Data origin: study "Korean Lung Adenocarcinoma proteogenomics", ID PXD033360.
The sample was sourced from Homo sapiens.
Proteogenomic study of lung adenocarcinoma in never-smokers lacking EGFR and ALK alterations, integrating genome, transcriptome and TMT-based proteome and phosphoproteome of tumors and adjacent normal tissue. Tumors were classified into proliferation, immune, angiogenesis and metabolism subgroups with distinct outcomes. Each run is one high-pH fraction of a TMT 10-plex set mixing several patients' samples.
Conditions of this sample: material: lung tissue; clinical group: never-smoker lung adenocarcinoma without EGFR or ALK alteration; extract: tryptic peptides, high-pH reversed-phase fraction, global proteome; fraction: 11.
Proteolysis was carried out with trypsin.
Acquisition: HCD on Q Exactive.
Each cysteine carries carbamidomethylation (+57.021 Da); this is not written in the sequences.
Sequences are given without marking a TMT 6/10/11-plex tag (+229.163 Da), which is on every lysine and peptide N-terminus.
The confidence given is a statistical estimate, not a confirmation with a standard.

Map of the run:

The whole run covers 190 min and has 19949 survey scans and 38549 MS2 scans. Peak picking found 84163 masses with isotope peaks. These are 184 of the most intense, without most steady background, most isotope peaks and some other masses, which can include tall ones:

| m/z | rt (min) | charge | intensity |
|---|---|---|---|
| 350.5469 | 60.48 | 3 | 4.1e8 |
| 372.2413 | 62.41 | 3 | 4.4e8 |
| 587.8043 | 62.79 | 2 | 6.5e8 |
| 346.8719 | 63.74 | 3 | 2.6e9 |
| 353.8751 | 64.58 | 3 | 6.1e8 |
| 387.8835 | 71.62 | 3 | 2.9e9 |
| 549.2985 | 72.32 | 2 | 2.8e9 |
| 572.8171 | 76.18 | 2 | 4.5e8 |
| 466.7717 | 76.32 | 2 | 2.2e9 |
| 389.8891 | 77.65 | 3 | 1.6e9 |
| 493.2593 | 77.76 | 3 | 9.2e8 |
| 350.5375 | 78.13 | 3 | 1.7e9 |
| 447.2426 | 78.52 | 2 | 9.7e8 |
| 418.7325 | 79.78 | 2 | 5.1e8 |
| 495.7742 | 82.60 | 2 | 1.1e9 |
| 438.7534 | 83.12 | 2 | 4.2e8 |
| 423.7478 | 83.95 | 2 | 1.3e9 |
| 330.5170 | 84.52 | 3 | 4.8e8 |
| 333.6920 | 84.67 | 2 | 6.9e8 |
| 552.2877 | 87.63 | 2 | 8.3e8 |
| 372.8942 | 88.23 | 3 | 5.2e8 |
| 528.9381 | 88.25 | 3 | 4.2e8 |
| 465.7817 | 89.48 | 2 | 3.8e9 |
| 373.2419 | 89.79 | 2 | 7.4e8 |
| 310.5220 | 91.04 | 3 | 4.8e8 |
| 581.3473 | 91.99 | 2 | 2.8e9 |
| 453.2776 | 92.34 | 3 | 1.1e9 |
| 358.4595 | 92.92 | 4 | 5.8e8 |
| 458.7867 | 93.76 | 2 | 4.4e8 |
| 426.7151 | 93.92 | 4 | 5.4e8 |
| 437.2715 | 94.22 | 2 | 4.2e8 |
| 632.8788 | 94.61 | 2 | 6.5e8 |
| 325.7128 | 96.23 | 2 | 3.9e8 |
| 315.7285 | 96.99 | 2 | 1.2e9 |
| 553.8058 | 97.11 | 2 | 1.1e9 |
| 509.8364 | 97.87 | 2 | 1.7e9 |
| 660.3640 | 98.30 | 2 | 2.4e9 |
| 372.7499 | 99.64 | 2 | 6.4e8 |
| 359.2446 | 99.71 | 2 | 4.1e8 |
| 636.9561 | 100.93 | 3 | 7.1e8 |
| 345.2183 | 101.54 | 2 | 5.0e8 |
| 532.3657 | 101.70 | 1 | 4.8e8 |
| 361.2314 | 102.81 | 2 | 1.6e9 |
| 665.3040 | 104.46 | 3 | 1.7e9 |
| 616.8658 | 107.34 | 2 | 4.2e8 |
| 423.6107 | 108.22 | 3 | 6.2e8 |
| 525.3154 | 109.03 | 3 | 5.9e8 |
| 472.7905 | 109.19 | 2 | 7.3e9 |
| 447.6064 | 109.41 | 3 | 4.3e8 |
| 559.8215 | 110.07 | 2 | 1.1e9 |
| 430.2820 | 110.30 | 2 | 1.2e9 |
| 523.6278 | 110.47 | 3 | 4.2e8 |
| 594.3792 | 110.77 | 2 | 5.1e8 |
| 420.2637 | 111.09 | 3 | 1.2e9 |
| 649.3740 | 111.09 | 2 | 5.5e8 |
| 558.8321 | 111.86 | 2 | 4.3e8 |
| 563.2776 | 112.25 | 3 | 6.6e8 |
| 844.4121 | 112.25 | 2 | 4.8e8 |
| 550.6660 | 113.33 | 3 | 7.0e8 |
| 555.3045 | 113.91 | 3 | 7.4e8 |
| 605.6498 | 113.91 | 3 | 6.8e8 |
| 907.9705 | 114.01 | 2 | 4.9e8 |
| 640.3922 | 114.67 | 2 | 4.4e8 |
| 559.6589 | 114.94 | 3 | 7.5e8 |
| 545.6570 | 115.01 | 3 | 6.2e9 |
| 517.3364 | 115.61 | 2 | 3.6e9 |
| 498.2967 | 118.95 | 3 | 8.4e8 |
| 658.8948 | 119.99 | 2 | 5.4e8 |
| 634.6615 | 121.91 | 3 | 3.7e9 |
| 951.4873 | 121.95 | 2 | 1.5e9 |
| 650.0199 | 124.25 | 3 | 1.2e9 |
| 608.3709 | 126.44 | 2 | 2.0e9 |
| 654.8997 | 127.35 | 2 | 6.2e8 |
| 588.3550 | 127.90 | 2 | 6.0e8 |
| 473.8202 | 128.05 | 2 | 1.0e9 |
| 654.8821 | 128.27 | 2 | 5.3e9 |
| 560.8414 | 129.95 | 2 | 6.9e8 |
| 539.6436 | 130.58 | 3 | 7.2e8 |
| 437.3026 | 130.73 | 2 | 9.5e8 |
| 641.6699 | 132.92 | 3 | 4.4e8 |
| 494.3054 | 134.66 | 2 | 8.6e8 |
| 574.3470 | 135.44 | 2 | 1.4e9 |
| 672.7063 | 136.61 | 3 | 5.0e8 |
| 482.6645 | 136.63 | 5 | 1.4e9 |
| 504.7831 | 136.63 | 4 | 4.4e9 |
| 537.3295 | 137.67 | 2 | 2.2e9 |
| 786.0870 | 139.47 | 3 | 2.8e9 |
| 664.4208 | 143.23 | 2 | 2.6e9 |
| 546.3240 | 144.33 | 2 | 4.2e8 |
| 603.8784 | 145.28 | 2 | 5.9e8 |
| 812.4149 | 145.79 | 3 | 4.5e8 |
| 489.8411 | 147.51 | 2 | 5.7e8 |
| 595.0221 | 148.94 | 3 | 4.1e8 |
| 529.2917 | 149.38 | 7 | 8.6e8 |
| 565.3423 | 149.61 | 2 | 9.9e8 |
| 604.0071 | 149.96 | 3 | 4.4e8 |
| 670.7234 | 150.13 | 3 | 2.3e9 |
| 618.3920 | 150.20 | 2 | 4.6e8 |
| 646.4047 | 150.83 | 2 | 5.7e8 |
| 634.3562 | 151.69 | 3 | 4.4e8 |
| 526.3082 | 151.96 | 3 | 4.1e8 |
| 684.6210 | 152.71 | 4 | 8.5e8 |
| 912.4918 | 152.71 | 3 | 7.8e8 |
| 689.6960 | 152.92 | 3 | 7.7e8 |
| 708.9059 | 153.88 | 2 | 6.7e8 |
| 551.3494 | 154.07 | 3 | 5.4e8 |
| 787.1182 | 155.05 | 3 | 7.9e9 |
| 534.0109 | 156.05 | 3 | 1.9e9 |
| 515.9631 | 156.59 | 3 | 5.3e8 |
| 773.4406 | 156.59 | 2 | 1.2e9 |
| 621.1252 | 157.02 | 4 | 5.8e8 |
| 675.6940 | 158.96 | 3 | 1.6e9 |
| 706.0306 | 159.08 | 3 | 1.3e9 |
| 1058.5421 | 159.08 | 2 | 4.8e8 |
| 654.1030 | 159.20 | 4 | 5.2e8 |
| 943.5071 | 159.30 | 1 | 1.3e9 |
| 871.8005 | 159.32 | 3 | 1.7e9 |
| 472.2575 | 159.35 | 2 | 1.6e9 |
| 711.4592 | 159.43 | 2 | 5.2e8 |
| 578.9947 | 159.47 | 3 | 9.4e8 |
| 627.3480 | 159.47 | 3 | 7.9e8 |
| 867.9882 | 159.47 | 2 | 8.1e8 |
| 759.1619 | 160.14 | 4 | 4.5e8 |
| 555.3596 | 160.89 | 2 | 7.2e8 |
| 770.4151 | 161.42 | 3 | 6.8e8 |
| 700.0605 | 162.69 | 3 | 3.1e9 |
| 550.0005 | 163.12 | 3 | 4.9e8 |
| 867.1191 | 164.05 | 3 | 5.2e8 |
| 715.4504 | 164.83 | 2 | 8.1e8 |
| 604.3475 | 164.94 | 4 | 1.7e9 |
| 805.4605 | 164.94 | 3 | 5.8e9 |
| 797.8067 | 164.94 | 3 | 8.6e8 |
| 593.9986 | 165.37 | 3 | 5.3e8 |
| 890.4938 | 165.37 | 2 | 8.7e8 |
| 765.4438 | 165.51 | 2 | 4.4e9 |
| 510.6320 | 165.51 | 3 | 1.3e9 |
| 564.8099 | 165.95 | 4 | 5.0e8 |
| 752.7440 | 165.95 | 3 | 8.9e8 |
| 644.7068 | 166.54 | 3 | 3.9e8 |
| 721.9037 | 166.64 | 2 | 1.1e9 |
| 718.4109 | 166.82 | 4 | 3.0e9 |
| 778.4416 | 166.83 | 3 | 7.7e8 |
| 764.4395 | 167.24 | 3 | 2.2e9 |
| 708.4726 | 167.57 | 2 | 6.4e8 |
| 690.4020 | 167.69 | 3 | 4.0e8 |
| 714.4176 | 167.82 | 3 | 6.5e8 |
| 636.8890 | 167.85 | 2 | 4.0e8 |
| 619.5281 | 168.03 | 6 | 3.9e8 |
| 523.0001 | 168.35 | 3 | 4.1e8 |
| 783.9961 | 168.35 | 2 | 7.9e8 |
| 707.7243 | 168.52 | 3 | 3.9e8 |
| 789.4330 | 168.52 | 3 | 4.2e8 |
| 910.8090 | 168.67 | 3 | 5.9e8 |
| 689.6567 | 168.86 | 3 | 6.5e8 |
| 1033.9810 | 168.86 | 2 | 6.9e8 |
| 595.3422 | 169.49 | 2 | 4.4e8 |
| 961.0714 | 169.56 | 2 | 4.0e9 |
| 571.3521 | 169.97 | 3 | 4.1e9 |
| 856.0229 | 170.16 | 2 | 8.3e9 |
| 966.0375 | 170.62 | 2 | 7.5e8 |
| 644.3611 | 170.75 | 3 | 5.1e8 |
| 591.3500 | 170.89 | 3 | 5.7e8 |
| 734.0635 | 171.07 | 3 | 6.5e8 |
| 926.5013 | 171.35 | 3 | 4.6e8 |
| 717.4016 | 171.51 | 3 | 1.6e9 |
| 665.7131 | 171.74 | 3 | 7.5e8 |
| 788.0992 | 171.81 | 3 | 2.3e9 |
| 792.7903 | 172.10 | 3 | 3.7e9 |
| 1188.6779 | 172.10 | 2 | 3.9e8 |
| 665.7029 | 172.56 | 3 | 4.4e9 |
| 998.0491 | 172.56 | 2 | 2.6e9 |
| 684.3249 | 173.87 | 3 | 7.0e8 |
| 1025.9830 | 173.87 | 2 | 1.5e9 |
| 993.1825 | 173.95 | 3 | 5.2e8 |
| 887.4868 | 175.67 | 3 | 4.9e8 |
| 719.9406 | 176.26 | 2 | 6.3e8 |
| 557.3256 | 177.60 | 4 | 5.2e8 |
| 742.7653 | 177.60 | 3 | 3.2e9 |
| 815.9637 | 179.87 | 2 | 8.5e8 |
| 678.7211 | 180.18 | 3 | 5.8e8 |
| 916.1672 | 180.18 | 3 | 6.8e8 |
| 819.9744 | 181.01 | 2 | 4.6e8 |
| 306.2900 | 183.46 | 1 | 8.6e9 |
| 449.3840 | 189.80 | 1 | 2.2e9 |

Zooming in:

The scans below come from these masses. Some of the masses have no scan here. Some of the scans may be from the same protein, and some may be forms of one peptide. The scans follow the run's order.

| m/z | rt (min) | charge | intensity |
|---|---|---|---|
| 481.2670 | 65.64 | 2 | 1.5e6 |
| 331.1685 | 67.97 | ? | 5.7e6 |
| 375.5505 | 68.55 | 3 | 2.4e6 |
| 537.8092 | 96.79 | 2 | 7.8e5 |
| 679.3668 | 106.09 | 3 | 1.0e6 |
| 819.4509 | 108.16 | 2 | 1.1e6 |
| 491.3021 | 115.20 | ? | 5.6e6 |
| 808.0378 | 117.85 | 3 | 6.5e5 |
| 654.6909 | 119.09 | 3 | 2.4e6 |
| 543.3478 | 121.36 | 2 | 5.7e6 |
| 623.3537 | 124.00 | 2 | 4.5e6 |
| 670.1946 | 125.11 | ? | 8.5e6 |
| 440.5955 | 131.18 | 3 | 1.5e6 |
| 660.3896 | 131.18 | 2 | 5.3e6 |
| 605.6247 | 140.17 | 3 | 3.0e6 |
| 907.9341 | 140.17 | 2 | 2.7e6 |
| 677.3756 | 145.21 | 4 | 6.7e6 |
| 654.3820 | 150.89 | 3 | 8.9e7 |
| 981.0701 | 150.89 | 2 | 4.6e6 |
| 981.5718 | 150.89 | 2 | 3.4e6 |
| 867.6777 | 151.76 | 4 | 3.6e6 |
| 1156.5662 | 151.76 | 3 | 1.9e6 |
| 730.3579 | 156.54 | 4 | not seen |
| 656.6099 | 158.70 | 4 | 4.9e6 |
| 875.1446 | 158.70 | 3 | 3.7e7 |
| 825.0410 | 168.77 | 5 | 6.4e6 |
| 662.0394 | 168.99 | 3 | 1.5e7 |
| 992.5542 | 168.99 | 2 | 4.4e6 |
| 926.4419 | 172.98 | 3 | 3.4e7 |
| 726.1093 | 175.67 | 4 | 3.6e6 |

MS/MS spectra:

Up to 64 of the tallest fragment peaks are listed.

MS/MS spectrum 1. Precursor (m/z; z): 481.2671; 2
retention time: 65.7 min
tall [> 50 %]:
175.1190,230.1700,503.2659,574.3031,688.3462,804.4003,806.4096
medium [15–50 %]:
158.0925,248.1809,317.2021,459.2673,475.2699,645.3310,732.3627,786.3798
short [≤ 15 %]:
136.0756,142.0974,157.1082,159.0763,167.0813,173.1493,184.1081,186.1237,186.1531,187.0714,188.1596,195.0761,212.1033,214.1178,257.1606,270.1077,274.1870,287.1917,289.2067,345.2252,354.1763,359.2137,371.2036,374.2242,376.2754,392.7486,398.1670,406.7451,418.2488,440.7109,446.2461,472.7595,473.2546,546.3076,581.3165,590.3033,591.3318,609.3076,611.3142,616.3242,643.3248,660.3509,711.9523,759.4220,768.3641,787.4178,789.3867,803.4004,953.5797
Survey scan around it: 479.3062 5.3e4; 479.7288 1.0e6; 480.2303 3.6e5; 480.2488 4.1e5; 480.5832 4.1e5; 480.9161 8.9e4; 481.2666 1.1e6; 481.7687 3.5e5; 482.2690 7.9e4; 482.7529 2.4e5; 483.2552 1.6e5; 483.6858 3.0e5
Sequence: SGEANVR
Confidence: 98%
Fragment assignments:
* 175.12 = y1
* 274.19 = y2
* 459.27 = y4
* 645.33 = y6
* 317.20 = b1
* 374.22 = b2
* 503.27 = b3
* 574.30 = b4
* 688.35 = b5
* 787.42 = b6
* 157.11 = y1-H2O
* 158.09 = y1-NH3
* 257.16 = y2-NH3
* 371.20 = y3-NH3
* 289.21 = a1
* 475.27 = a3
* 546.31 = a4
* 660.35 = a5
* 759.42 = a6
* 159.08 = int GE-CO
* 186.12 = int NV-CO
* 187.07 = int GE
* 214.12 = int NV
* 230.17 = cleaved tag

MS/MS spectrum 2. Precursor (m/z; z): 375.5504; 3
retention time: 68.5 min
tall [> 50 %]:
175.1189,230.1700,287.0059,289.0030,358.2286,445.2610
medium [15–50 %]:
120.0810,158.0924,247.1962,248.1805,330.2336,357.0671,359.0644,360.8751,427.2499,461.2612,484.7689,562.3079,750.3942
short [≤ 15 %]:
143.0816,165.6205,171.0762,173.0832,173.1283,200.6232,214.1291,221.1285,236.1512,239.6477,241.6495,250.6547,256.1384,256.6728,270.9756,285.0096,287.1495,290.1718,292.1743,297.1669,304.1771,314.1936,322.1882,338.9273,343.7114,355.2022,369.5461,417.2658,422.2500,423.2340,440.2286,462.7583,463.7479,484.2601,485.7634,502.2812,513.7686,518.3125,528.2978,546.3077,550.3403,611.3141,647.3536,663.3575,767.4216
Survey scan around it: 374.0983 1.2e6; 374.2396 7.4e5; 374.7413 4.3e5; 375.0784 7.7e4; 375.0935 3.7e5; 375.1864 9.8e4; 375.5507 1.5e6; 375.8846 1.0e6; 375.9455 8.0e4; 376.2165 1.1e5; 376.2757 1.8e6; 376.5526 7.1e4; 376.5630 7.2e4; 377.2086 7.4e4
Sequence: QSTTFRR
Confidence: 99%
Fragment assignments:
* 175.12 = y1
* 239.65 = y3^2+
* 290.17 = y4^2+
* 767.42 = y6
* 358.23 = b1
* 445.26 = b2
* 546.31 = b3
* 647.35 = b4
* 158.09 = y1-NH3
* 314.19 = y2-NH3
* 461.26 = y3-NH3
* 562.31 = y4-NH3
* 663.36 = y5-NH3
* 750.39 = y6-NH3
* 427.25 = b2-H2O
* 528.30 = b3-H2O
* 330.23 = a1
* 417.27 = a2
* 518.31 = a3
* 369.55 = p-H2O^3+
* 304.18 = int FR
* 120.08 = immonium F
* 230.17 = cleaved tag

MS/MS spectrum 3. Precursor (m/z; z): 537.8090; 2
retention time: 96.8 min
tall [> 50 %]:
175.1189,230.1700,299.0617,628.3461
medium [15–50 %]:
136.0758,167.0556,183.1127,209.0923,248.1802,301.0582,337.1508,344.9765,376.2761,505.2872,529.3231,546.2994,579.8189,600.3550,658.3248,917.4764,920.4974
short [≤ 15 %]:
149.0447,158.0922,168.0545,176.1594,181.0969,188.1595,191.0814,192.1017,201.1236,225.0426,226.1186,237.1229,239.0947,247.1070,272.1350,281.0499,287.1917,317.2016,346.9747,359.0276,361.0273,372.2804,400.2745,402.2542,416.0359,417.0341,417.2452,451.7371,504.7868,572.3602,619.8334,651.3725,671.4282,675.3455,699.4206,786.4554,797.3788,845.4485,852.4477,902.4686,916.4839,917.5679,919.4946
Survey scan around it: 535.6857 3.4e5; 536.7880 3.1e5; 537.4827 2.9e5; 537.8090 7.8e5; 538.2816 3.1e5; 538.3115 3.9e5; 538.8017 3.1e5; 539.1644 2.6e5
Sequence: GLEAVSNR
Confidence: 99%
Fragment assignments:
* 175.12 = y1
* 546.30 = y5
* 675.35 = y6
* 287.19 = b1
* 400.27 = b2
* 529.32 = b3
* 600.36 = b4
* 699.42 = b5
* 786.46 = b6
* 158.09 = y1-NH3
* 272.14 = y2-NH3
* 372.28 = a2
* 572.36 = a4
* 671.43 = a5
* 230.17 = cleaved tag

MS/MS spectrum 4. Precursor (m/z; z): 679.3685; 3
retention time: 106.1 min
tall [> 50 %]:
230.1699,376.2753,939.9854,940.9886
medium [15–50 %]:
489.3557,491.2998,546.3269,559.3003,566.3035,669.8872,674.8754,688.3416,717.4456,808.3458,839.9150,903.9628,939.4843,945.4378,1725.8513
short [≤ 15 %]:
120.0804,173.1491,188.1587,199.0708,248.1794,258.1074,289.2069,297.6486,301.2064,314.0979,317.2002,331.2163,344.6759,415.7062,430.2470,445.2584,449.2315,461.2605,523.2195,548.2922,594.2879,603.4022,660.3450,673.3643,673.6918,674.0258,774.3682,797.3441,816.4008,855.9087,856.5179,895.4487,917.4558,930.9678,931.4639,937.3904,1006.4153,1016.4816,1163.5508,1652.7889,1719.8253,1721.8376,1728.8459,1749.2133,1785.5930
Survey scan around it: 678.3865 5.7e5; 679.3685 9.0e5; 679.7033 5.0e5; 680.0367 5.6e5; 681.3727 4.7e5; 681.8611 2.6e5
Sequence: SQNEQEAFRNNLK
Confidence: 99%
Fragment assignments:
* 376.28 = y1
* 489.36 = y2
* 603.40 = y3
* 717.45 = y4
* 546.33 = y7^2+
* 674.88 = y9^2+
* 317.20 = b1
* 445.26 = b2
* 559.30 = b3
* 688.34 = b4
* 816.40 = b5
* 945.44 = b6
* 1016.48 = b7
* 1163.55 = b8
* 774.37 = b11^2+
* 856.52 = y5-NH3
* 289.21 = a1
* 660.35 = a4
* 673.36 = p-H2O^3+
* 673.69 = p-NH3^3+
* 120.08 = immonium F
* 230.17 = cleaved tag
* 674.03 = p-NH3^3+ iso1

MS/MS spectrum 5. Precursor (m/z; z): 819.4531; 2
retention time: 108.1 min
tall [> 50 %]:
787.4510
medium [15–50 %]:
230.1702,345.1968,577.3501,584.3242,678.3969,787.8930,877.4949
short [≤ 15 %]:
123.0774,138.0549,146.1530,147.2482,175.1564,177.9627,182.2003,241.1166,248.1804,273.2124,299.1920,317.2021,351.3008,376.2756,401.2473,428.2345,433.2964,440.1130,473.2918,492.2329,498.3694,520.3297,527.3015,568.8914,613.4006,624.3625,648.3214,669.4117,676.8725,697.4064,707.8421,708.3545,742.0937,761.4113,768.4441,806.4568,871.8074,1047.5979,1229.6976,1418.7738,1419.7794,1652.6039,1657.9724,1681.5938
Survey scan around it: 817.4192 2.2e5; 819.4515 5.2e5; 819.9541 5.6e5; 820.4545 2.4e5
Sequence: DM(+15.99)VGIAQTGSGK
Confidence: 99%
Fragment assignments:
* 376.28 = y1
* 433.30 = y2
* 520.33 = y3
* 577.35 = y4
* 678.40 = y5
* 806.46 = y6
* 877.49 = y7
* 1047.60 = y9
* 345.20 = b1
* 492.23 = b2
* 648.32 = b4
* 761.41 = b5
* 1229.70 = y11-CH4SO
* 428.23 = b2-CH4SO
* 527.30 = b3-CH4SO
* 584.32 = b4-CH4SO
* 697.41 = b5-CH4SO
* 768.44 = b6-CH4SO
* 317.20 = a1
* 787.45 = p-CH4SO^2+
* 230.17 = cleaved tag

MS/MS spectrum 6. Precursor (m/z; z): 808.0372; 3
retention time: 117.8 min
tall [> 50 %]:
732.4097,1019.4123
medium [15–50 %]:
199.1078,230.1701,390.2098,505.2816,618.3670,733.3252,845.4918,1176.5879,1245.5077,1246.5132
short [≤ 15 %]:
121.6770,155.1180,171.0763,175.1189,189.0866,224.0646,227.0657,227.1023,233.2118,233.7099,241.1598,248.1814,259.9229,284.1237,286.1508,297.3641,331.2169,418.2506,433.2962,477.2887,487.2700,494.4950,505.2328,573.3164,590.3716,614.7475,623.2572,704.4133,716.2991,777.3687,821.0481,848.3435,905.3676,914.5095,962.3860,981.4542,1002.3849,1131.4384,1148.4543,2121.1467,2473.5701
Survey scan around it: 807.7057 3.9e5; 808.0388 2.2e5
Sequence: TSSLNLSEDPEGGGDNNDSQR at M+1
Confidence: 99%
Fragment assignments:
* 175.12 = y1
* 390.21 = y3
* 505.23 = y4
* 733.33 = y6
* 848.34 = y7
* 905.37 = y8
* 962.39 = y9
* 1019.41 = y10
* 1148.45 = y11
* 1245.51 = y12
* 623.26 = y12^2+
* 331.22 = b1
* 418.25 = b2
* 505.28 = b3
* 618.37 = b4
* 732.41 = b5
* 845.49 = b6
* 1176.59 = b9
* 286.15 = y2-NH3
* 716.30 = y6-NH3
* 1002.38 = y10-NH3
* 1131.44 = y11-NH3
* 614.75 = y12-NH3^2+
* 487.27 = b3-H2O
* 914.51 = b7-H2O
* 477.29 = a3
* 590.37 = a4
* 704.41 = a5
* 199.11 = int PE-CO
* 227.10 = int PE
* 284.12 = int PEG
* 230.17 = cleaved tag
* 1246.51 = y12 iso1

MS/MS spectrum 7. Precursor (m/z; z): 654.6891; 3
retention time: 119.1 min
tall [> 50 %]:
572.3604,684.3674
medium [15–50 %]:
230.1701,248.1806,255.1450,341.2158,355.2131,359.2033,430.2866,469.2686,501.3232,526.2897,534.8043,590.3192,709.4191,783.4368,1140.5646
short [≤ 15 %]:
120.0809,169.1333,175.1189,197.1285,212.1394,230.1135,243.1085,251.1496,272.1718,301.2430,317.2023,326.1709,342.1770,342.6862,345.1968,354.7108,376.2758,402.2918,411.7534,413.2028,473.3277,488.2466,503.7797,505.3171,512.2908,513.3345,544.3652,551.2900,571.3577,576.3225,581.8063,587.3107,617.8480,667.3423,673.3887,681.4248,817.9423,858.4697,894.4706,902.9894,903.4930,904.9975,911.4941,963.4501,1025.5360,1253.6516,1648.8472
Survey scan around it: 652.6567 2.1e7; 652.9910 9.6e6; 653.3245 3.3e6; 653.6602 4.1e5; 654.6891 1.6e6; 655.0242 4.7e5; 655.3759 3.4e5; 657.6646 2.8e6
Sequence: SIAAHLDNQVPVESPR
Confidence: 99%
Fragment assignments:
* 175.12 = y1
* 272.17 = y2
* 359.20 = y3
* 488.25 = y4
* 587.31 = y5
* 684.37 = y6
* 342.69 = y6^2+
* 783.44 = y7
* 911.49 = y8
* 1025.54 = y9
* 1140.56 = y10
* 1253.65 = y11
* 317.20 = b1
* 430.29 = b2
* 501.32 = b3
* 572.36 = b4
* 709.42 = b5
* 355.21 = b5^2+
* 411.75 = b6^2+
* 469.27 = b7^2+
* 526.29 = b8^2+
* 590.32 = b9^2+
* 894.47 = b15^2+
* 255.15 = y2-NH3
* 342.18 = y3-NH3
* 667.34 = y6-NH3
* 581.81 = b9-NH3^2+
* 402.29 = a2
* 473.33 = a3
* 544.37 = a4
* 681.42 = a5
* 169.13 = int VP-CO
* 197.13 = int VP
* 243.11 = int NQ
* 251.15 = int HL
* 326.17 = int PVE
* 413.20 = int PVES
* 230.17 = cleaved tag

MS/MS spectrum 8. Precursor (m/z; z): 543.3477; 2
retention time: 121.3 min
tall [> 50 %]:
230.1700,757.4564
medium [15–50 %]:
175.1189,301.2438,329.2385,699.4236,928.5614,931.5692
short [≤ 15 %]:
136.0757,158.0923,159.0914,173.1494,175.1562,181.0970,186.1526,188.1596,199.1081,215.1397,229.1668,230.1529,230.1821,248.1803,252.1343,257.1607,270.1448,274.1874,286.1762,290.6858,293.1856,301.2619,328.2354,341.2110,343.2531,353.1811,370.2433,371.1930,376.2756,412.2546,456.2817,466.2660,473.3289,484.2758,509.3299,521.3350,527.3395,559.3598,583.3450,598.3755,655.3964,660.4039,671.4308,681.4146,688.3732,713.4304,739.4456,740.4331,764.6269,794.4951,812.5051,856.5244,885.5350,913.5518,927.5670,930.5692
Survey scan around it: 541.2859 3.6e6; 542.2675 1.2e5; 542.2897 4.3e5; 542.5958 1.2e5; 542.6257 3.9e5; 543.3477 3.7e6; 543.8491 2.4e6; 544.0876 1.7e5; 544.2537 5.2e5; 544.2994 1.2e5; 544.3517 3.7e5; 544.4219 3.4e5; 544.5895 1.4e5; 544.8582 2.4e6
Sequence: VPTATLVR
Confidence: 99%
Fragment assignments:
* 175.12 = y1
* 274.19 = y2
* 559.36 = y5
* 660.40 = y6
* 757.46 = y7
* 329.24 = b1
* 527.34 = b3
* 598.38 = b4
* 699.42 = b5
* 812.51 = b6
* 158.09 = y1-NH3
* 257.16 = y2-NH3
* 370.24 = y3-NH3
* 739.45 = y7-H2O
* 740.43 = y7-NH3
* 509.33 = b3-H2O
* 681.41 = b5-H2O
* 794.50 = b6-H2O
* 301.24 = a1
* 671.43 = a5
* 181.10 = int PT-H2O
* 199.11 = int PT
* 215.14 = int TL
* 252.13 = int PTA-H2O
* 270.14 = int PTA
* 286.18 = int ATL
* 371.19 = int PTAT
* 484.28 = int PTATL
* 583.35 = int PTATLV
* 230.17 = cleaved tag

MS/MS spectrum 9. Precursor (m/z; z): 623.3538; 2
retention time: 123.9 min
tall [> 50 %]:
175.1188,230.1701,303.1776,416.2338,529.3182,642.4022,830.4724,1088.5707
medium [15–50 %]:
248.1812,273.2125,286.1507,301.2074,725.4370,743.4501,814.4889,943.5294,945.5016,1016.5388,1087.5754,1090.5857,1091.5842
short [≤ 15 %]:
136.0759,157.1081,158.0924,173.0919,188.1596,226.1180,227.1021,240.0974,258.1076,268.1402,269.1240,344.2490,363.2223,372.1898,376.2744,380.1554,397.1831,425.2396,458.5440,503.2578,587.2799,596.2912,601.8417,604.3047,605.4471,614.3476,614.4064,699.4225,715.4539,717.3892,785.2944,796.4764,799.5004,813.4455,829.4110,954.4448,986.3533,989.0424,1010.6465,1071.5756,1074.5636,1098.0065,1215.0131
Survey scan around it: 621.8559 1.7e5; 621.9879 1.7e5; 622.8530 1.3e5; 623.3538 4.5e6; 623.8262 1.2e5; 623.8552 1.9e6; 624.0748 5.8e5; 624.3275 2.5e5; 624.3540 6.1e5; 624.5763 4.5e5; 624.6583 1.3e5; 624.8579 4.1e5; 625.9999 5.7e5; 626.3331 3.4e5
Sequence: ADLLTAEQR
Confidence: 99%
Fragment assignments:
* 175.12 = y1
* 303.18 = y2
* 503.26 = y4
* 604.30 = y5
* 717.39 = y6
* 830.47 = y7
* 945.50 = y8
* 301.21 = b1
* 416.23 = b2
* 529.32 = b3
* 642.40 = b4
* 743.45 = b5
* 814.49 = b6
* 943.53 = b7
* 157.11 = y1-H2O
* 158.09 = y1-NH3
* 286.15 = y2-NH3
* 587.28 = y5-NH3
* 813.45 = y7-NH3
* 725.44 = b5-H2O
* 796.48 = b6-H2O
* 273.21 = a1
* 614.41 = a4
* 715.45 = a5
* 614.35 = p-H2O^2+
* 173.09 = int TA
* 240.10 = int EQ-H2O
* 258.11 = int EQ
* 230.17 = cleaved tag

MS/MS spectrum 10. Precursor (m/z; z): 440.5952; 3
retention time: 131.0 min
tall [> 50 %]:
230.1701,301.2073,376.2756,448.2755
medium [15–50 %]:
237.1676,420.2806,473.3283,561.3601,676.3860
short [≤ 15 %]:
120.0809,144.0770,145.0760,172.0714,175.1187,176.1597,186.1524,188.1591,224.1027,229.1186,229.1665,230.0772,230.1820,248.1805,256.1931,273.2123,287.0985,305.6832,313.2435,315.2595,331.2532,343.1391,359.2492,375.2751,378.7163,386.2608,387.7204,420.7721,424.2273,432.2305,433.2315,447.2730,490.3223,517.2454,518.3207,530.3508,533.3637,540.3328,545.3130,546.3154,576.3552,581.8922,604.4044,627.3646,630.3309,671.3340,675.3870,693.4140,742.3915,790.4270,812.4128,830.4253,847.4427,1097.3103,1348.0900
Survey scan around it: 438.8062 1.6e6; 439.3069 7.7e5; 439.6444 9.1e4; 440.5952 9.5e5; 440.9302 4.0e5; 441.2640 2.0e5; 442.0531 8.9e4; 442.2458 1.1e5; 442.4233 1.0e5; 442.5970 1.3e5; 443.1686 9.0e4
Sequence: AFLDNGPK
Confidence: 99%
Fragment assignments:
* 376.28 = y1
* 473.33 = y2
* 237.17 = y2^2+
* 530.35 = y3
* 301.21 = b1
* 448.28 = b2
* 561.36 = b3
* 676.39 = b4
* 790.43 = b5
* 847.44 = b6
* 359.25 = y1-NH3
* 627.36 = y4-NH3
* 742.39 = y5-NH3
* 830.43 = b6-NH3
* 273.21 = a1
* 420.28 = a2
* 533.36 = a3
* 144.08 = int NG-CO
* 172.07 = int NG
* 229.12 = int LD
* 230.08 = int DN
* 287.10 = int DNG
* 120.08 = immonium F
* 230.17 = cleaved tag

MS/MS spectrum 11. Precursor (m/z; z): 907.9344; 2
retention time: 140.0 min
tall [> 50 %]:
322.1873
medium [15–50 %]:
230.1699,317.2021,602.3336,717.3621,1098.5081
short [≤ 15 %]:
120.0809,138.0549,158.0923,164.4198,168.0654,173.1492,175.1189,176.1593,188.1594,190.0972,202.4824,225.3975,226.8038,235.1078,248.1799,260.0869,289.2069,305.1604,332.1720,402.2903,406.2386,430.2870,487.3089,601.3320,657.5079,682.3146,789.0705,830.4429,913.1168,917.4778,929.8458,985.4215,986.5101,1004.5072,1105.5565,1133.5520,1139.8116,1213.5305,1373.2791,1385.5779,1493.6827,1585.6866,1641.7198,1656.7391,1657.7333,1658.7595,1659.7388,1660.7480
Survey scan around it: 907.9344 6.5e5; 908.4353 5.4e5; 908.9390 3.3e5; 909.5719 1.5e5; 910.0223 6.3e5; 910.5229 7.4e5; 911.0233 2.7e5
Sequence: SLGDDISSETSGDFR
Confidence: 99%
Fragment assignments:
* 175.12 = y1
* 322.19 = y2
* 682.31 = y6
* 985.42 = y9
* 1098.51 = y10
* 1213.53 = y11
* 1385.58 = y13
* 317.20 = b1
* 430.29 = b2
* 487.31 = b3
* 602.33 = b4
* 717.36 = b5
* 830.44 = b6
* 917.48 = b7
* 1004.51 = b8
* 1133.55 = b9
* 1493.68 = b13
* 158.09 = y1-NH3
* 305.16 = y2-NH3
* 986.51 = b8-H2O
* 289.21 = a1
* 402.29 = a2
* 1105.56 = a9
* 260.09 = int SGD
* 120.08 = immonium F
* 230.17 = cleaved tag

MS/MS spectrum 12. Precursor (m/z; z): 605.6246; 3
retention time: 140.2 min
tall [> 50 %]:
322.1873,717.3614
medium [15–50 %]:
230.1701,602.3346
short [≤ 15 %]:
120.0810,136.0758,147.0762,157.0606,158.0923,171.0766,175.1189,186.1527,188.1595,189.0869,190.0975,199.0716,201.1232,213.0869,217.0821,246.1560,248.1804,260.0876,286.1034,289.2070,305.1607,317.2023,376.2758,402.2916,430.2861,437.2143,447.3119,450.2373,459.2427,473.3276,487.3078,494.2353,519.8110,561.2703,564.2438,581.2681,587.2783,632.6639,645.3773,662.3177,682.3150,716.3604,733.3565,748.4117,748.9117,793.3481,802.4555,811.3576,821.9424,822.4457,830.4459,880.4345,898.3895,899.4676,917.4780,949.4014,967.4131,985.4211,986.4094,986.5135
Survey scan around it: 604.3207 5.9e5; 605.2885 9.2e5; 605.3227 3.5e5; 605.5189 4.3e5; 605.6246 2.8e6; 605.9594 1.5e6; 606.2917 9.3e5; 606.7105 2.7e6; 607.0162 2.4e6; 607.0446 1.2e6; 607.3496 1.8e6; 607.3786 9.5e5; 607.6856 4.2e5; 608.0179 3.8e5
Same neutral mass as scan 11, at another charge and at about the same time. Recurring here: that scan's b4, b5, b6, b7, y1, y2, y6 and y9.
Sequence: SLGDDISSETSGDFR
Confidence: 99%
Fragment assignments:
* 175.12 = y1
* 322.19 = y2
* 437.21 = y3
* 494.24 = y4
* 581.27 = y5
* 682.32 = y6
* 811.36 = y7
* 898.39 = y8
* 985.42 = y9
* 317.20 = b1
* 430.29 = b2
* 487.31 = b3
* 602.33 = b4
* 717.36 = b5
* 830.45 = b6
* 917.48 = b7
* 158.09 = y1-NH3
* 305.16 = y2-NH3
* 564.24 = y5-NH3
* 793.35 = y7-H2O
* 967.41 = y9-H2O
* 899.47 = b7-H2O
* 289.21 = a1
* 402.29 = a2
* 802.46 = a6
* 171.08 = int TS-H2O
* 189.09 = int TS
* 199.07 = int SE-H2O
* 201.12 = int IS
* 217.08 = int SE
* 260.09 = int SGD
* 120.08 = immonium F
* 230.17 = cleaved tag

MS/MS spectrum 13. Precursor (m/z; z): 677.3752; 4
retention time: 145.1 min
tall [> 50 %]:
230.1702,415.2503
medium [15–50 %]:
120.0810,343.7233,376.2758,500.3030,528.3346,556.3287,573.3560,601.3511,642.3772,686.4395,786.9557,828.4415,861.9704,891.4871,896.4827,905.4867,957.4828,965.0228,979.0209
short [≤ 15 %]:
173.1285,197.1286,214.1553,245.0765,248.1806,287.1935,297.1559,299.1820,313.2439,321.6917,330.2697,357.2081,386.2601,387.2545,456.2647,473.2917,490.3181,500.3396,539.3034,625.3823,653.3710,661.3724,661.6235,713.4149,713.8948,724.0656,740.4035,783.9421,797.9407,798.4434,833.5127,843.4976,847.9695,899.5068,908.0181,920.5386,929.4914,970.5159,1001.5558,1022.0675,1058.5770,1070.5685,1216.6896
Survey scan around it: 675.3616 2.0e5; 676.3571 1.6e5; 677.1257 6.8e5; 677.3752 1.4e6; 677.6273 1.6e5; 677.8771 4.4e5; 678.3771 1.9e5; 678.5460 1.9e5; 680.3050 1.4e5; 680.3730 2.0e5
Sequence: GQLNADEISLRPAQSFLM(+15.99)NK
Confidence: 90%
Fragment assignments:
* 376.28 = y1
* 490.32 = y2
* 287.19 = b1
* 415.25 = b2
* 528.33 = b3
* 642.38 = b4
* 713.41 = b5
* 828.44 = b6
* 957.48 = b7
* 1070.57 = b8
* 713.89 = b11^2+
* 797.94 = b13^2+
* 861.97 = b14^2+
* 905.49 = b15^2+
* 979.02 = b16^2+
* 473.29 = y2-NH3
* 573.36 = y3-CH4SO
* 686.44 = y4-CH4SO
* 833.51 = y5-CH4SO
* 920.54 = y6-CH4SO
* 1216.69 = y9-CH4SO
* 896.48 = b15-H2O^2+
* 970.52 = b16-NH3^2+
* 387.25 = a2
* 500.34 = a3
* 929.49 = a7
* 661.37 = p-CH4SO^4+
* 245.08 = int DE
* 297.16 = int PAQ
* 120.08 = immonium F
* 230.17 = cleaved tag
* 661.62 = p-CH4SO^4+ iso1
* 798.44 = b13^2+ iso1

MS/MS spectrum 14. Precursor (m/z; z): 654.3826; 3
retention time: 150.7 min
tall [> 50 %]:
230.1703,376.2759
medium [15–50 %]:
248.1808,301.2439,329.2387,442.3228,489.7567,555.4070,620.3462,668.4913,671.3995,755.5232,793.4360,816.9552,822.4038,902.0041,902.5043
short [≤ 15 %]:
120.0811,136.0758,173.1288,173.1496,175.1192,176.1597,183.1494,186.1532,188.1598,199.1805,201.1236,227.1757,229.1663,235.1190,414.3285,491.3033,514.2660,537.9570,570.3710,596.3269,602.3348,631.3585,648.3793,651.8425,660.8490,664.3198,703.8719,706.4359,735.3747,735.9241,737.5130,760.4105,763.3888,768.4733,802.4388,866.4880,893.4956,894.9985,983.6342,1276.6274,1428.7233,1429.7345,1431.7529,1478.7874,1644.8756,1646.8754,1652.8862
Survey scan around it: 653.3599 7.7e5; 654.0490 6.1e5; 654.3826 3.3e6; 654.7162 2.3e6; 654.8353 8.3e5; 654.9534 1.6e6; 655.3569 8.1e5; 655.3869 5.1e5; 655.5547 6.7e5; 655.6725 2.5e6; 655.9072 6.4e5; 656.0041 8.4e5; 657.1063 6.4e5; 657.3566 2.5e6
Sequence: VIILSLDRSDEDK
Confidence: 99%
Fragment assignments:
* 376.28 = y1
* 491.30 = y2
* 620.35 = y3
* 735.37 = y4
* 822.40 = y5
* 489.76 = y6^2+
* 703.87 = y10^2+
* 760.41 = y11^2+
* 816.96 = y12^2+
* 329.24 = b1
* 442.32 = b2
* 555.41 = b3
* 668.49 = b4
* 755.52 = b5
* 983.63 = b7
* 570.37 = b8^2+
* 671.40 = b10^2+
* 735.92 = b11^2+
* 793.44 = b12^2+
* 602.33 = y3-H2O
* 1276.63 = y9-NH3
* 737.51 = b5-H2O
* 301.24 = a1
* 414.33 = a2
* 648.38 = p-H2O^3+
* 173.13 = int LS-CO
* 199.18 = int II-CO
* 201.12 = int LS
* 227.18 = int II
* 230.17 = cleaved tag

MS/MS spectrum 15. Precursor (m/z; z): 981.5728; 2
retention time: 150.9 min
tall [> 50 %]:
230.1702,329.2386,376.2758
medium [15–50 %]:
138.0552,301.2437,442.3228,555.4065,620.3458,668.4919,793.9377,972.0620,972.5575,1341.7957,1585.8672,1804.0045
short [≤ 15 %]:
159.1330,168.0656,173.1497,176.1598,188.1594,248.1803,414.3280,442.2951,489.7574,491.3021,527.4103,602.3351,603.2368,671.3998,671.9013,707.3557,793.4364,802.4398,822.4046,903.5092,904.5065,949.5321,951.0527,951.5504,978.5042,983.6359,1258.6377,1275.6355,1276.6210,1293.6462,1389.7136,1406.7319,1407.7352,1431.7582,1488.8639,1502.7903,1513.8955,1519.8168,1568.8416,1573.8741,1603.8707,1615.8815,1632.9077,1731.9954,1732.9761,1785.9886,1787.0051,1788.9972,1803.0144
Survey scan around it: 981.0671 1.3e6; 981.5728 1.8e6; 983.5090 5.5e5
Sequence: VIILSLDRSDEDK at M+1
Confidence: 99%
Fragment assignments:
* 376.28 = y1
* 491.30 = y2
* 620.35 = y3
* 822.40 = y5
* 978.50 = y6
* 489.76 = y6^2+
* 1293.65 = y9
* 1406.73 = y10
* 1519.82 = y11
* 1632.91 = y12
* 329.24 = b1
* 442.32 = b2
* 555.41 = b3
* 668.49 = b4
* 983.64 = b7
* 1341.80 = b10
* 671.40 = b10^2+
* 1585.87 = b12
* 793.44 = b12^2+
* 602.34 = y3-H2O
* 1275.64 = y9-H2O
* 1276.62 = y9-NH3
* 1389.71 = y10-NH3
* 1502.79 = y11-NH3
* 1615.88 = y12-NH3
* 1568.84 = b12-NH3
* 301.24 = a1
* 414.33 = a2
* 527.41 = a3
* 972.06 = p-H2O^2+
* 972.56 = p-NH3^2+
* 230.17 = cleaved tag
* 671.90 = b10^2+ iso1
* 793.94 = b12^2+ iso1
* 1407.74 = y10 iso1

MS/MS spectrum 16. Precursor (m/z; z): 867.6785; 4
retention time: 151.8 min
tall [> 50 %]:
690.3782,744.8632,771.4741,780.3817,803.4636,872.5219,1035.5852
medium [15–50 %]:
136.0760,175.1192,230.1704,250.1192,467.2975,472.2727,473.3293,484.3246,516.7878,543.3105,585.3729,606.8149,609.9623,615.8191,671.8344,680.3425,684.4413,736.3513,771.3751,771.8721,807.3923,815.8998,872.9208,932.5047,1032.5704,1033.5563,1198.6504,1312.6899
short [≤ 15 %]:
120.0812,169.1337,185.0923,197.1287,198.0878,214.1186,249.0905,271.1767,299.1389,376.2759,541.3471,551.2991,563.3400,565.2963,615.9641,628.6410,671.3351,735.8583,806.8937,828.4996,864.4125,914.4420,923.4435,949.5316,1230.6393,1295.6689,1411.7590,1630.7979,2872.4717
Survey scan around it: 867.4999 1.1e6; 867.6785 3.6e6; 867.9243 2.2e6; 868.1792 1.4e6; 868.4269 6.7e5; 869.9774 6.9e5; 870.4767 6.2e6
Sequence: NQAFIEM(+15.99)NTEEAANTM(+15.99)VNYYTSVTPVLR
Confidence: 90%
Fragment assignments:
* 175.12 = y1
* 484.32 = y4
* 585.37 = y5
* 684.44 = y6
* 771.47 = y7
* 872.52 = y8
* 1035.59 = y9
* 1198.65 = y10
* 1312.69 = y11
* 1411.76 = y12
* 472.27 = b2
* 543.31 = b3
* 690.38 = b4
* 803.46 = b5
* 932.50 = b6
* 271.18 = y2-NH3
* 467.30 = y4-NH3
* 1295.67 = y11-NH3
* 1230.64 = b9-CH4SO
* 1630.80 = b13-CH4SO
* 169.13 = int PV-CO
* 197.13 = int PV
* 214.12 = int VN
* 249.09 = int TM(+15.99)
* 120.08 = immonium F
* 136.08 = immonium Y
* 230.17 = cleaved tag

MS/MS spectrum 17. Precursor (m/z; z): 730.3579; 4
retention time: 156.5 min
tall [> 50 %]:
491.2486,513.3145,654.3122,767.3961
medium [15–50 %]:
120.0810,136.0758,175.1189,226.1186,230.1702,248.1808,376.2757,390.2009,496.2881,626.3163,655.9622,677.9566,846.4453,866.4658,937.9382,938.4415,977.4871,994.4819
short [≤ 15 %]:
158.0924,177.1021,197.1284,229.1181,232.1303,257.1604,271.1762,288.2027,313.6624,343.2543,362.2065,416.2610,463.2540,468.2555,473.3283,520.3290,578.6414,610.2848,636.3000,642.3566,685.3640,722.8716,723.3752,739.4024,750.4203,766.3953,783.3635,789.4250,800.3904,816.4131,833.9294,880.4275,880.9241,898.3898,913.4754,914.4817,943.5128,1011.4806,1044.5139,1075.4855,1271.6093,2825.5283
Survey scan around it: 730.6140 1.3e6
Sequence: CTYLVLDEADRM(+15.99)LDMGFEPQIR at M+1
Confidence: 99%
Fragment assignments:
* 175.12 = y1
* 288.20 = y2
* 416.26 = y3
* 513.31 = y4
* 257.16 = y4^2+
* 642.36 = y5
* 789.43 = y6
* 846.45 = y7
* 977.49 = y8
* 390.20 = b1
* 491.25 = b2
* 654.31 = b3
* 767.40 = b4
* 866.47 = b5
* 158.09 = y1-NH3
* 271.18 = y2-NH3
* 496.29 = y4-NH3
* 1075.49 = y9-NH3
* 636.30 = b3-H2O
* 362.21 = a1
* 463.25 = a2
* 626.32 = a3
* 739.40 = a4
* 226.12 = int PQ
* 229.12 = int LD
* 120.08 = immonium F
* 136.08 = immonium Y
* 230.17 = cleaved tag

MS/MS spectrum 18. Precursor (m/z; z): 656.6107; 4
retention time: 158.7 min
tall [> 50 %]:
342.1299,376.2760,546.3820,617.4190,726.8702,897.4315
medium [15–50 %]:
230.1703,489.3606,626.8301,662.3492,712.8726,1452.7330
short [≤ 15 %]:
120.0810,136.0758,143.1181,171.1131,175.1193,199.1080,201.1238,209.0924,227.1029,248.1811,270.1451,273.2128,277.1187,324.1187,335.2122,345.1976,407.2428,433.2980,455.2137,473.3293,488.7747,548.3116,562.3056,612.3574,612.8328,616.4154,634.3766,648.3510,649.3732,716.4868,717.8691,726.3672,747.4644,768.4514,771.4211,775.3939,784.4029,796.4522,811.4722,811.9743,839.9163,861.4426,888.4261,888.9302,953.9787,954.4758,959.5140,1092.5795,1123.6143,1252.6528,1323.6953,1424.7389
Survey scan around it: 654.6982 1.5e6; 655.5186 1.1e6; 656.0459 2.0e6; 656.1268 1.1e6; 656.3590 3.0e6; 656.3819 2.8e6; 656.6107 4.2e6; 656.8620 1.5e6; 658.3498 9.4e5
Sequence: ALRNEYFEAEPEDLVAGIK at M+1
Confidence: 99%
Fragment assignments:
* 376.28 = y1
* 489.36 = y2
* 546.38 = y3
* 617.42 = y4
* 716.49 = y5
* 407.24 = b5^2+
* 488.77 = b6^2+
* 1123.61 = b7
* 562.31 = b7^2+
* 1252.65 = b8
* 626.83 = b8^2+
* 1323.70 = b9
* 662.35 = b9^2+
* 1452.73 = b10
* 726.87 = b10^2+
* 775.39 = b11^2+
* 839.92 = b12^2+
* 897.43 = b13^2+
* 953.98 = b14^2+
* 796.45 = b5-NH3
* 959.51 = b6-NH3
* 717.87 = b10-H2O^2+
* 888.43 = b13-H2O^2+
* 273.21 = a1
* 1424.74 = a10
* 143.12 = int VA-CO
* 171.11 = int VA
* 199.11 = int EP-CO
* 209.09 = int EP-H2O
* 227.10 = int EP
* 277.12 = int FE
* 324.12 = int PED-H2O
* 342.13 = int PED
* 455.21 = int PEDL
* 120.08 = immonium F
* 136.08 = immonium Y
* 230.17 = cleaved tag
* 888.93 = b13-H2O^2+ iso1
* 954.48 = b14^2+ iso1

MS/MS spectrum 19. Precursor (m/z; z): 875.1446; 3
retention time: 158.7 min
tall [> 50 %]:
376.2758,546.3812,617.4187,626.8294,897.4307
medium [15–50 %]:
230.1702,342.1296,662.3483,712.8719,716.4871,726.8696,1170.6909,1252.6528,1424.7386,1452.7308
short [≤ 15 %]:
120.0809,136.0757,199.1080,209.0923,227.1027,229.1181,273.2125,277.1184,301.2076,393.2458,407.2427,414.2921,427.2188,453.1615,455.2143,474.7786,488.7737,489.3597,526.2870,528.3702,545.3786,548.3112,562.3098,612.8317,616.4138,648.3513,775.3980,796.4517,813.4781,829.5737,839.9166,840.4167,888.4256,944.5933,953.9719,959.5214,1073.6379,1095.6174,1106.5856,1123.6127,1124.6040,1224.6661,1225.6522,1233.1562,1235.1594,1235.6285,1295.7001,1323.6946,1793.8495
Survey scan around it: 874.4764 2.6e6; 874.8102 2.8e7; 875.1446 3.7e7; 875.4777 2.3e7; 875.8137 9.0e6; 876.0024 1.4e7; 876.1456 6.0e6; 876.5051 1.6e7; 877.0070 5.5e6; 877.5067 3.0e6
Sequence: ALRNEYFEAEPEDLVAGIK at M+1
Confidence: 99%
Fragment assignments:
* 376.28 = y1
* 489.36 = y2
* 546.38 = y3
* 617.42 = y4
* 716.49 = y5
* 829.57 = y6
* 944.59 = y7
* 1073.64 = y8
* 1170.69 = y9
* 301.21 = b1
* 414.29 = b2
* 813.48 = b5
* 407.24 = b5^2+
* 488.77 = b6^2+
* 1123.61 = b7
* 562.31 = b7^2+
* 1252.65 = b8
* 626.83 = b8^2+
* 1323.69 = b9
* 662.35 = b9^2+
* 1452.73 = b10
* 726.87 = b10^2+
* 775.40 = b11^2+
* 839.92 = b12^2+
* 1793.85 = b13
* 897.43 = b13^2+
* 953.97 = b14^2+
* 528.37 = y3-H2O
* 796.45 = b5-NH3
* 959.52 = b6-NH3
* 1106.59 = b7-NH3
* 1235.63 = b8-NH3
* 888.43 = b13-H2O^2+
* 273.21 = a1
* 1095.62 = a7
* 1295.70 = a9
* 1424.74 = a10
* 199.11 = int EP-CO
* 209.09 = int EP-H2O
* 227.10 = int EP
* 229.12 = int DL
* 277.12 = int FE
* 342.13 = int PED
* 455.21 = int PEDL
* 120.08 = immonium F
* 136.08 = immonium Y
* 230.17 = cleaved tag
* 840.42 = b12^2+ iso1

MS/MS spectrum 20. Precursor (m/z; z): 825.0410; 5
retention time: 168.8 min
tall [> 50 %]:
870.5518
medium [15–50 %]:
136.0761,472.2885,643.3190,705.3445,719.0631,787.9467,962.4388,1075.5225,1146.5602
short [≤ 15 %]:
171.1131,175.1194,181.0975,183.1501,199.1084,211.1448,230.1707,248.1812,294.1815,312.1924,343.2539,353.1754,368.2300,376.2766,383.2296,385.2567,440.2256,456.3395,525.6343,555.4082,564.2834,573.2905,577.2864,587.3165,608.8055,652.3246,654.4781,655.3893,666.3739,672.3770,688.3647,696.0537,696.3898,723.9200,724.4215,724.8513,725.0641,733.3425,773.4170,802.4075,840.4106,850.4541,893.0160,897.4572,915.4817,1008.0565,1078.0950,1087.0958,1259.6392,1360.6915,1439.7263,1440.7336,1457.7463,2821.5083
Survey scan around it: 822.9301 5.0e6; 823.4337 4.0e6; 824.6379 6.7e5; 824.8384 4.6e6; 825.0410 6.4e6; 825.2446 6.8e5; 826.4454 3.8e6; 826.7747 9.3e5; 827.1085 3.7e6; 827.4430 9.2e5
Sequence: LLVVTDPRADHQPLTEASYVNLPTIALCNTDSPLR at M+2
Confidence: 95%
Fragment assignments:
* 175.12 = y1
* 385.26 = y3
* 472.29 = y4
* 587.32 = y5
* 688.36 = y6
* 802.41 = y7
* 962.44 = y8
* 1075.52 = y9
* 1146.56 = y10
* 1259.64 = y11
* 1360.69 = y12
* 1457.75 = y13
* 343.25 = b1
* 456.34 = b2
* 555.41 = b3
* 654.48 = b4
* 870.55 = b6
* 655.39 = b10^2+
* 723.92 = b11^2+
* 787.95 = b12^2+
* 525.63 = b12^3+
* 893.02 = b14^2+
* 1008.06 = b16^2+
* 672.38 = b16^3+
* 696.05 = b17^3+
* 1087.10 = b18^2+
* 725.06 = b18^3+
* 850.45 = b21^3+
* 368.23 = y3-NH3
* 1439.73 = y13-H2O
* 1078.10 = b18-H2O^2+
* 171.11 = int PT-CO
* 181.10 = int PT-H2O
* 183.15 = int PL-CO
* 199.11 = int PT
* 211.14 = int PL
* 294.18 = int PLT-H2O
* 312.19 = int PLT
* 383.23 = int PTIA
* 440.23 = int DPRA
* 577.29 = int PRADH
* 705.34 = int PRADHQ
* 136.08 = immonium Y
* 230.17 = cleaved tag
* 696.39 = b17^3+ iso1
* 724.42 = b11^2+ iso1
* 1440.73 = y13-H2O iso1

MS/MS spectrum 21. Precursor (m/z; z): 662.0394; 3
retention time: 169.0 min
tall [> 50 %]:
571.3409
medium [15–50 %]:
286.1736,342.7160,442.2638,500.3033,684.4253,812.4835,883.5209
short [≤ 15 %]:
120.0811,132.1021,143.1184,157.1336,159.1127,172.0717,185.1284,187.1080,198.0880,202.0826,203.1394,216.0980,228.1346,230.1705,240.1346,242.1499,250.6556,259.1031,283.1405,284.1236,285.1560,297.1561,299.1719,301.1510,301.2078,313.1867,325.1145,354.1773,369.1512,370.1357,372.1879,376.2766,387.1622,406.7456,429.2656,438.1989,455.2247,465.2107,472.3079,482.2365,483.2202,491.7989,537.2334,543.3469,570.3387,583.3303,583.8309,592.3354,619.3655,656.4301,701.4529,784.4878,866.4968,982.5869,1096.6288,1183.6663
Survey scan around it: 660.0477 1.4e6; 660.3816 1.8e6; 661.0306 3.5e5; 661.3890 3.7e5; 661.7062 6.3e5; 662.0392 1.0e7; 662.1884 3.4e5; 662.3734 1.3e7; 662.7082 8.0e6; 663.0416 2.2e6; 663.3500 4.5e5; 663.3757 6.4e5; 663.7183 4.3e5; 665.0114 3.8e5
Sequence: AQAALQAVNSVQSGNLAL
Confidence: 99%
Fragment assignments:
* 132.10 = y1
* 203.14 = y2
* 301.21 = b1
* 429.27 = b2
* 500.30 = b3
* 571.34 = b4
* 684.43 = b5
* 812.48 = b6
* 883.52 = b7
* 982.59 = b8
* 1096.63 = b9
* 1183.67 = b10
* 185.13 = y2-H2O
* 866.50 = b7-NH3
* 472.31 = a3
* 543.35 = a4
* 656.43 = a5
* 784.49 = a6
* 159.11 = int SV-CO
* 172.07 = int GN
* 187.11 = int SV
* 198.09 = int QS-H2O
* 202.08 = int NS
* 216.10 = int QS
* 228.13 = int VQ
* 242.15 = int LQ
* 259.10 = int SGN
* 283.14 = int VNS-H2O
* 285.16 = int AVN
* 299.17 = int QAV
* 301.15 = int VNS
* 313.19 = int ALQ
* 372.19 = int AVNS
* 387.16 = int QSGN
* 230.17 = cleaved tag

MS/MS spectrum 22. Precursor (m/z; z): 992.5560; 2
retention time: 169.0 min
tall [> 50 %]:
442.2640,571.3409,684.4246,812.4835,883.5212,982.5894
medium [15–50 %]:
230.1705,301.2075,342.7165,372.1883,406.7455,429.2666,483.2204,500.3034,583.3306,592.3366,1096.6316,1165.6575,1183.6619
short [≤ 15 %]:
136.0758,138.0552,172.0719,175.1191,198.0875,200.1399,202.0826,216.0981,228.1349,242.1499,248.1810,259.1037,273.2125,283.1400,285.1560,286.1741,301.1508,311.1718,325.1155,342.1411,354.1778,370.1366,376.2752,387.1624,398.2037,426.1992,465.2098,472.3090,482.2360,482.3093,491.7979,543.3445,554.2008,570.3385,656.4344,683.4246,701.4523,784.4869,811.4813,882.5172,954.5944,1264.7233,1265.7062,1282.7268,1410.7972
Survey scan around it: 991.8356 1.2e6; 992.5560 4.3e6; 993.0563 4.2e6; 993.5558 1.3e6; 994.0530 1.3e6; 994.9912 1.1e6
The same neutral mass as scan 21, at another charge and at about the same time. The peaks in common include scan 21's b3, b4, b5, b6, b7, b8, b9 and b10.
Sequence: AQAALQAVNSVQSGNLAL
Confidence: 99%
Fragment assignments:
* 301.21 = b1
* 429.27 = b2
* 500.30 = b3
* 571.34 = b4
* 684.42 = b5
* 812.48 = b6
* 883.52 = b7
* 982.59 = b8
* 1096.63 = b9
* 1183.66 = b10
* 1282.73 = b11
* 1410.80 = b12
* 1165.66 = b10-H2O
* 1264.72 = b11-H2O
* 1265.71 = b11-NH3
* 273.21 = a1
* 472.31 = a3
* 543.34 = a4
* 656.43 = a5
* 784.49 = a6
* 954.59 = a8
* 172.07 = int GN
* 198.09 = int QS-H2O
* 200.14 = int VQ-CO
* 202.08 = int NS
* 216.10 = int QS
* 228.13 = int VQ
* 242.15 = int LQ
* 259.10 = int SGN
* 283.14 = int VNS-H2O
* 285.16 = int AVN
* 301.15 = int VNS
* 372.19 = int AVNS
* 387.16 = int QSGN
* 230.17 = cleaved tag

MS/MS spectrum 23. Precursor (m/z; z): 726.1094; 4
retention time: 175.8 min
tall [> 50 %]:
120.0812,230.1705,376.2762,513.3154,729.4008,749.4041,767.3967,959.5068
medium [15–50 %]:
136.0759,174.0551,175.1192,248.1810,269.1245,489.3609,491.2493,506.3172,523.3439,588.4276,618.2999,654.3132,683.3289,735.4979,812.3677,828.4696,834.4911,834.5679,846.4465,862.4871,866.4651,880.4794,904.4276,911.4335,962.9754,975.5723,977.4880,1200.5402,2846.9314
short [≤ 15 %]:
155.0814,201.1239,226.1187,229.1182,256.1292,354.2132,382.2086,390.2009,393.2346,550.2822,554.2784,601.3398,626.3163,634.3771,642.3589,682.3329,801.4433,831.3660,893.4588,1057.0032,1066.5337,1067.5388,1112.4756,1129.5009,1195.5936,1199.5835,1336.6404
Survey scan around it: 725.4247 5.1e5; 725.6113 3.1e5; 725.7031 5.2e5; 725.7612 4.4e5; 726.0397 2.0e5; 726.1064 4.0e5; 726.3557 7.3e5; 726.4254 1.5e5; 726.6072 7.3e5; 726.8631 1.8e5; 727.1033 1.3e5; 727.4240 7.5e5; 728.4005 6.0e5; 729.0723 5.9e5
Sequence: CTYLVLDEADRMLDMGFEPQIR
Confidence: 99%
Fragment assignments:
* 175.12 = y1
* 513.32 = y4
* 642.36 = y5
* 846.45 = y7
* 977.49 = y8
* 1336.64 = y11
* 904.43 = y15^2+
* 390.20 = b1
* 491.25 = b2
* 654.31 = b3
* 767.40 = b4
* 866.47 = b5
* 962.98 = b14^2+
* 1057.00 = b16^2+
* 626.32 = a3
* 120.08 = immonium F
* 136.08 = immonium Y
* 230.17 = cleaved tag

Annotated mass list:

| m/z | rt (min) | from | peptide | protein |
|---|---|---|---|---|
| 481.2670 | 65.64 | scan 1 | SGEANVR | PTGFRN |
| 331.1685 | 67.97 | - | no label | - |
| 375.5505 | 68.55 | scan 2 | QSTTFRR | EIF4G2 |
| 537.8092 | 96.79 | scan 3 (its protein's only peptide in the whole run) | GLEAVSNR | RC3H1 (rests on one peptide) |
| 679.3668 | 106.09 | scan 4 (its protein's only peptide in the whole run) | SQNEQEAFRNNLK | HOMER1 (rests on one peptide) |
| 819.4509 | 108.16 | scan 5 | DM(+15.99)VGIAQTGSGK | DDX17 |
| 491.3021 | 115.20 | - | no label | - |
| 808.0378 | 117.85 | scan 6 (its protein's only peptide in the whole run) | TSSLNLSEDPEGGGDNNDSQR at M+1 | RC3H1 (rests on one peptide) |
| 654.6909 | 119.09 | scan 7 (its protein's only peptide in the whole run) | SIAAHLDNQVPVESPR | DAP3 (rests on one peptide) |
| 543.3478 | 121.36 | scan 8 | VPTATLVR | PTGFRN |
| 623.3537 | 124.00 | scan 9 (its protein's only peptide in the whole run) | ADLLTAEQR | LSG1 (rests on one peptide) |
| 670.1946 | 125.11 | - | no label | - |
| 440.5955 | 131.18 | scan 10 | AFLDNGPK | EIF4G2 |
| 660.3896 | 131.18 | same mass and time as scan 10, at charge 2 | AFLDNGPK | EIF4G2 |
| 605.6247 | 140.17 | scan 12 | SLGDDISSETSGDFR | ANXA3 |
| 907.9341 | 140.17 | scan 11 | SLGDDISSETSGDFR | ANXA3 |
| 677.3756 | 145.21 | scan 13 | GQLNADEISLRPAQSFLM(+15.99)NK | EIF4G2 |
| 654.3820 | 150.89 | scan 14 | VIILSLDRSDEDK | EIF4G2 |
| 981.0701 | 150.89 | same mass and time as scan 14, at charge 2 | VIILSLDRSDEDK | EIF4G2 |
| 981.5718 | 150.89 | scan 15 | VIILSLDRSDEDK at M+1 | EIF4G2 |
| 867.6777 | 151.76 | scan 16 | NQAFIEM(+15.99)NTEEAANTM(+15.99)VNYYTSVTPVLR | PTBP1 |
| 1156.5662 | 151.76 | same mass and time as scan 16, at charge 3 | NQAFIEM(+15.99)NTEEAANTM(+15.99)VNYYTSVTPVLR | PTBP1 |
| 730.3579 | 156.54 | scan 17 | CTYLVLDEADRM(+15.99)LDMGFEPQIR at M+1 | DDX17 |
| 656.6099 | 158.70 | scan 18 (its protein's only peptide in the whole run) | ALRNEYFEAEPEDLVAGIK at M+1 | ABCA3 (rests on one peptide) |
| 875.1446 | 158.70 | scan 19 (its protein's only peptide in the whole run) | ALRNEYFEAEPEDLVAGIK at M+1 | ABCA3 (rests on one peptide) |
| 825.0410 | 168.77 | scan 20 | LLVVTDPRADHQPLTEASYVNLPTIALCNTDSPLR at M+2 | RPSA2 (or a close relative) |
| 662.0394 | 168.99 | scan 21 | AQAALQAVNSVQSGNLAL | PTBP1 |
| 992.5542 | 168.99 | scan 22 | AQAALQAVNSVQSGNLAL | PTBP1 |
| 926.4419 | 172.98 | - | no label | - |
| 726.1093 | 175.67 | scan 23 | CTYLVLDEADRMLDMGFEPQIR | DDX17 |

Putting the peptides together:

- Scans 1 and 8: 2 peptides of Prostaglandin F2 receptor negative regulator (PTGFRN, Q9P2B2). These scans cover residues 26-33 and 436-442 of its 879 residues.
- Scans 2, 10, 13, 14 and 15: 4 peptides of Eukaryotic translation initiation factor 4 gamma 2 (EIF4G2, P78344). These scans cover residues 159-165, 314-321, 465-484 and 585-597 of its 907 residues.
- Scans 3 and 6: 2 peptides of Roquin-1 (RC3H1, Q5TC82). These scans cover residues 985-992 and 1104-1124 of its 1133 residues.
- Scans 5, 17 and 23: 2 peptides of Probable ATP-dependent RNA helicase DDX17 (DDX17, Q92841). These scans cover residues 210-221 and 319-340 of its 729 residues.
- Scans 16, 21 and 22: 2 peptides of Polypyrimidine tract-binding protein 1 (PTBP1, P26599). These scans cover residues 95-122 and 147-164 of its 557 residues.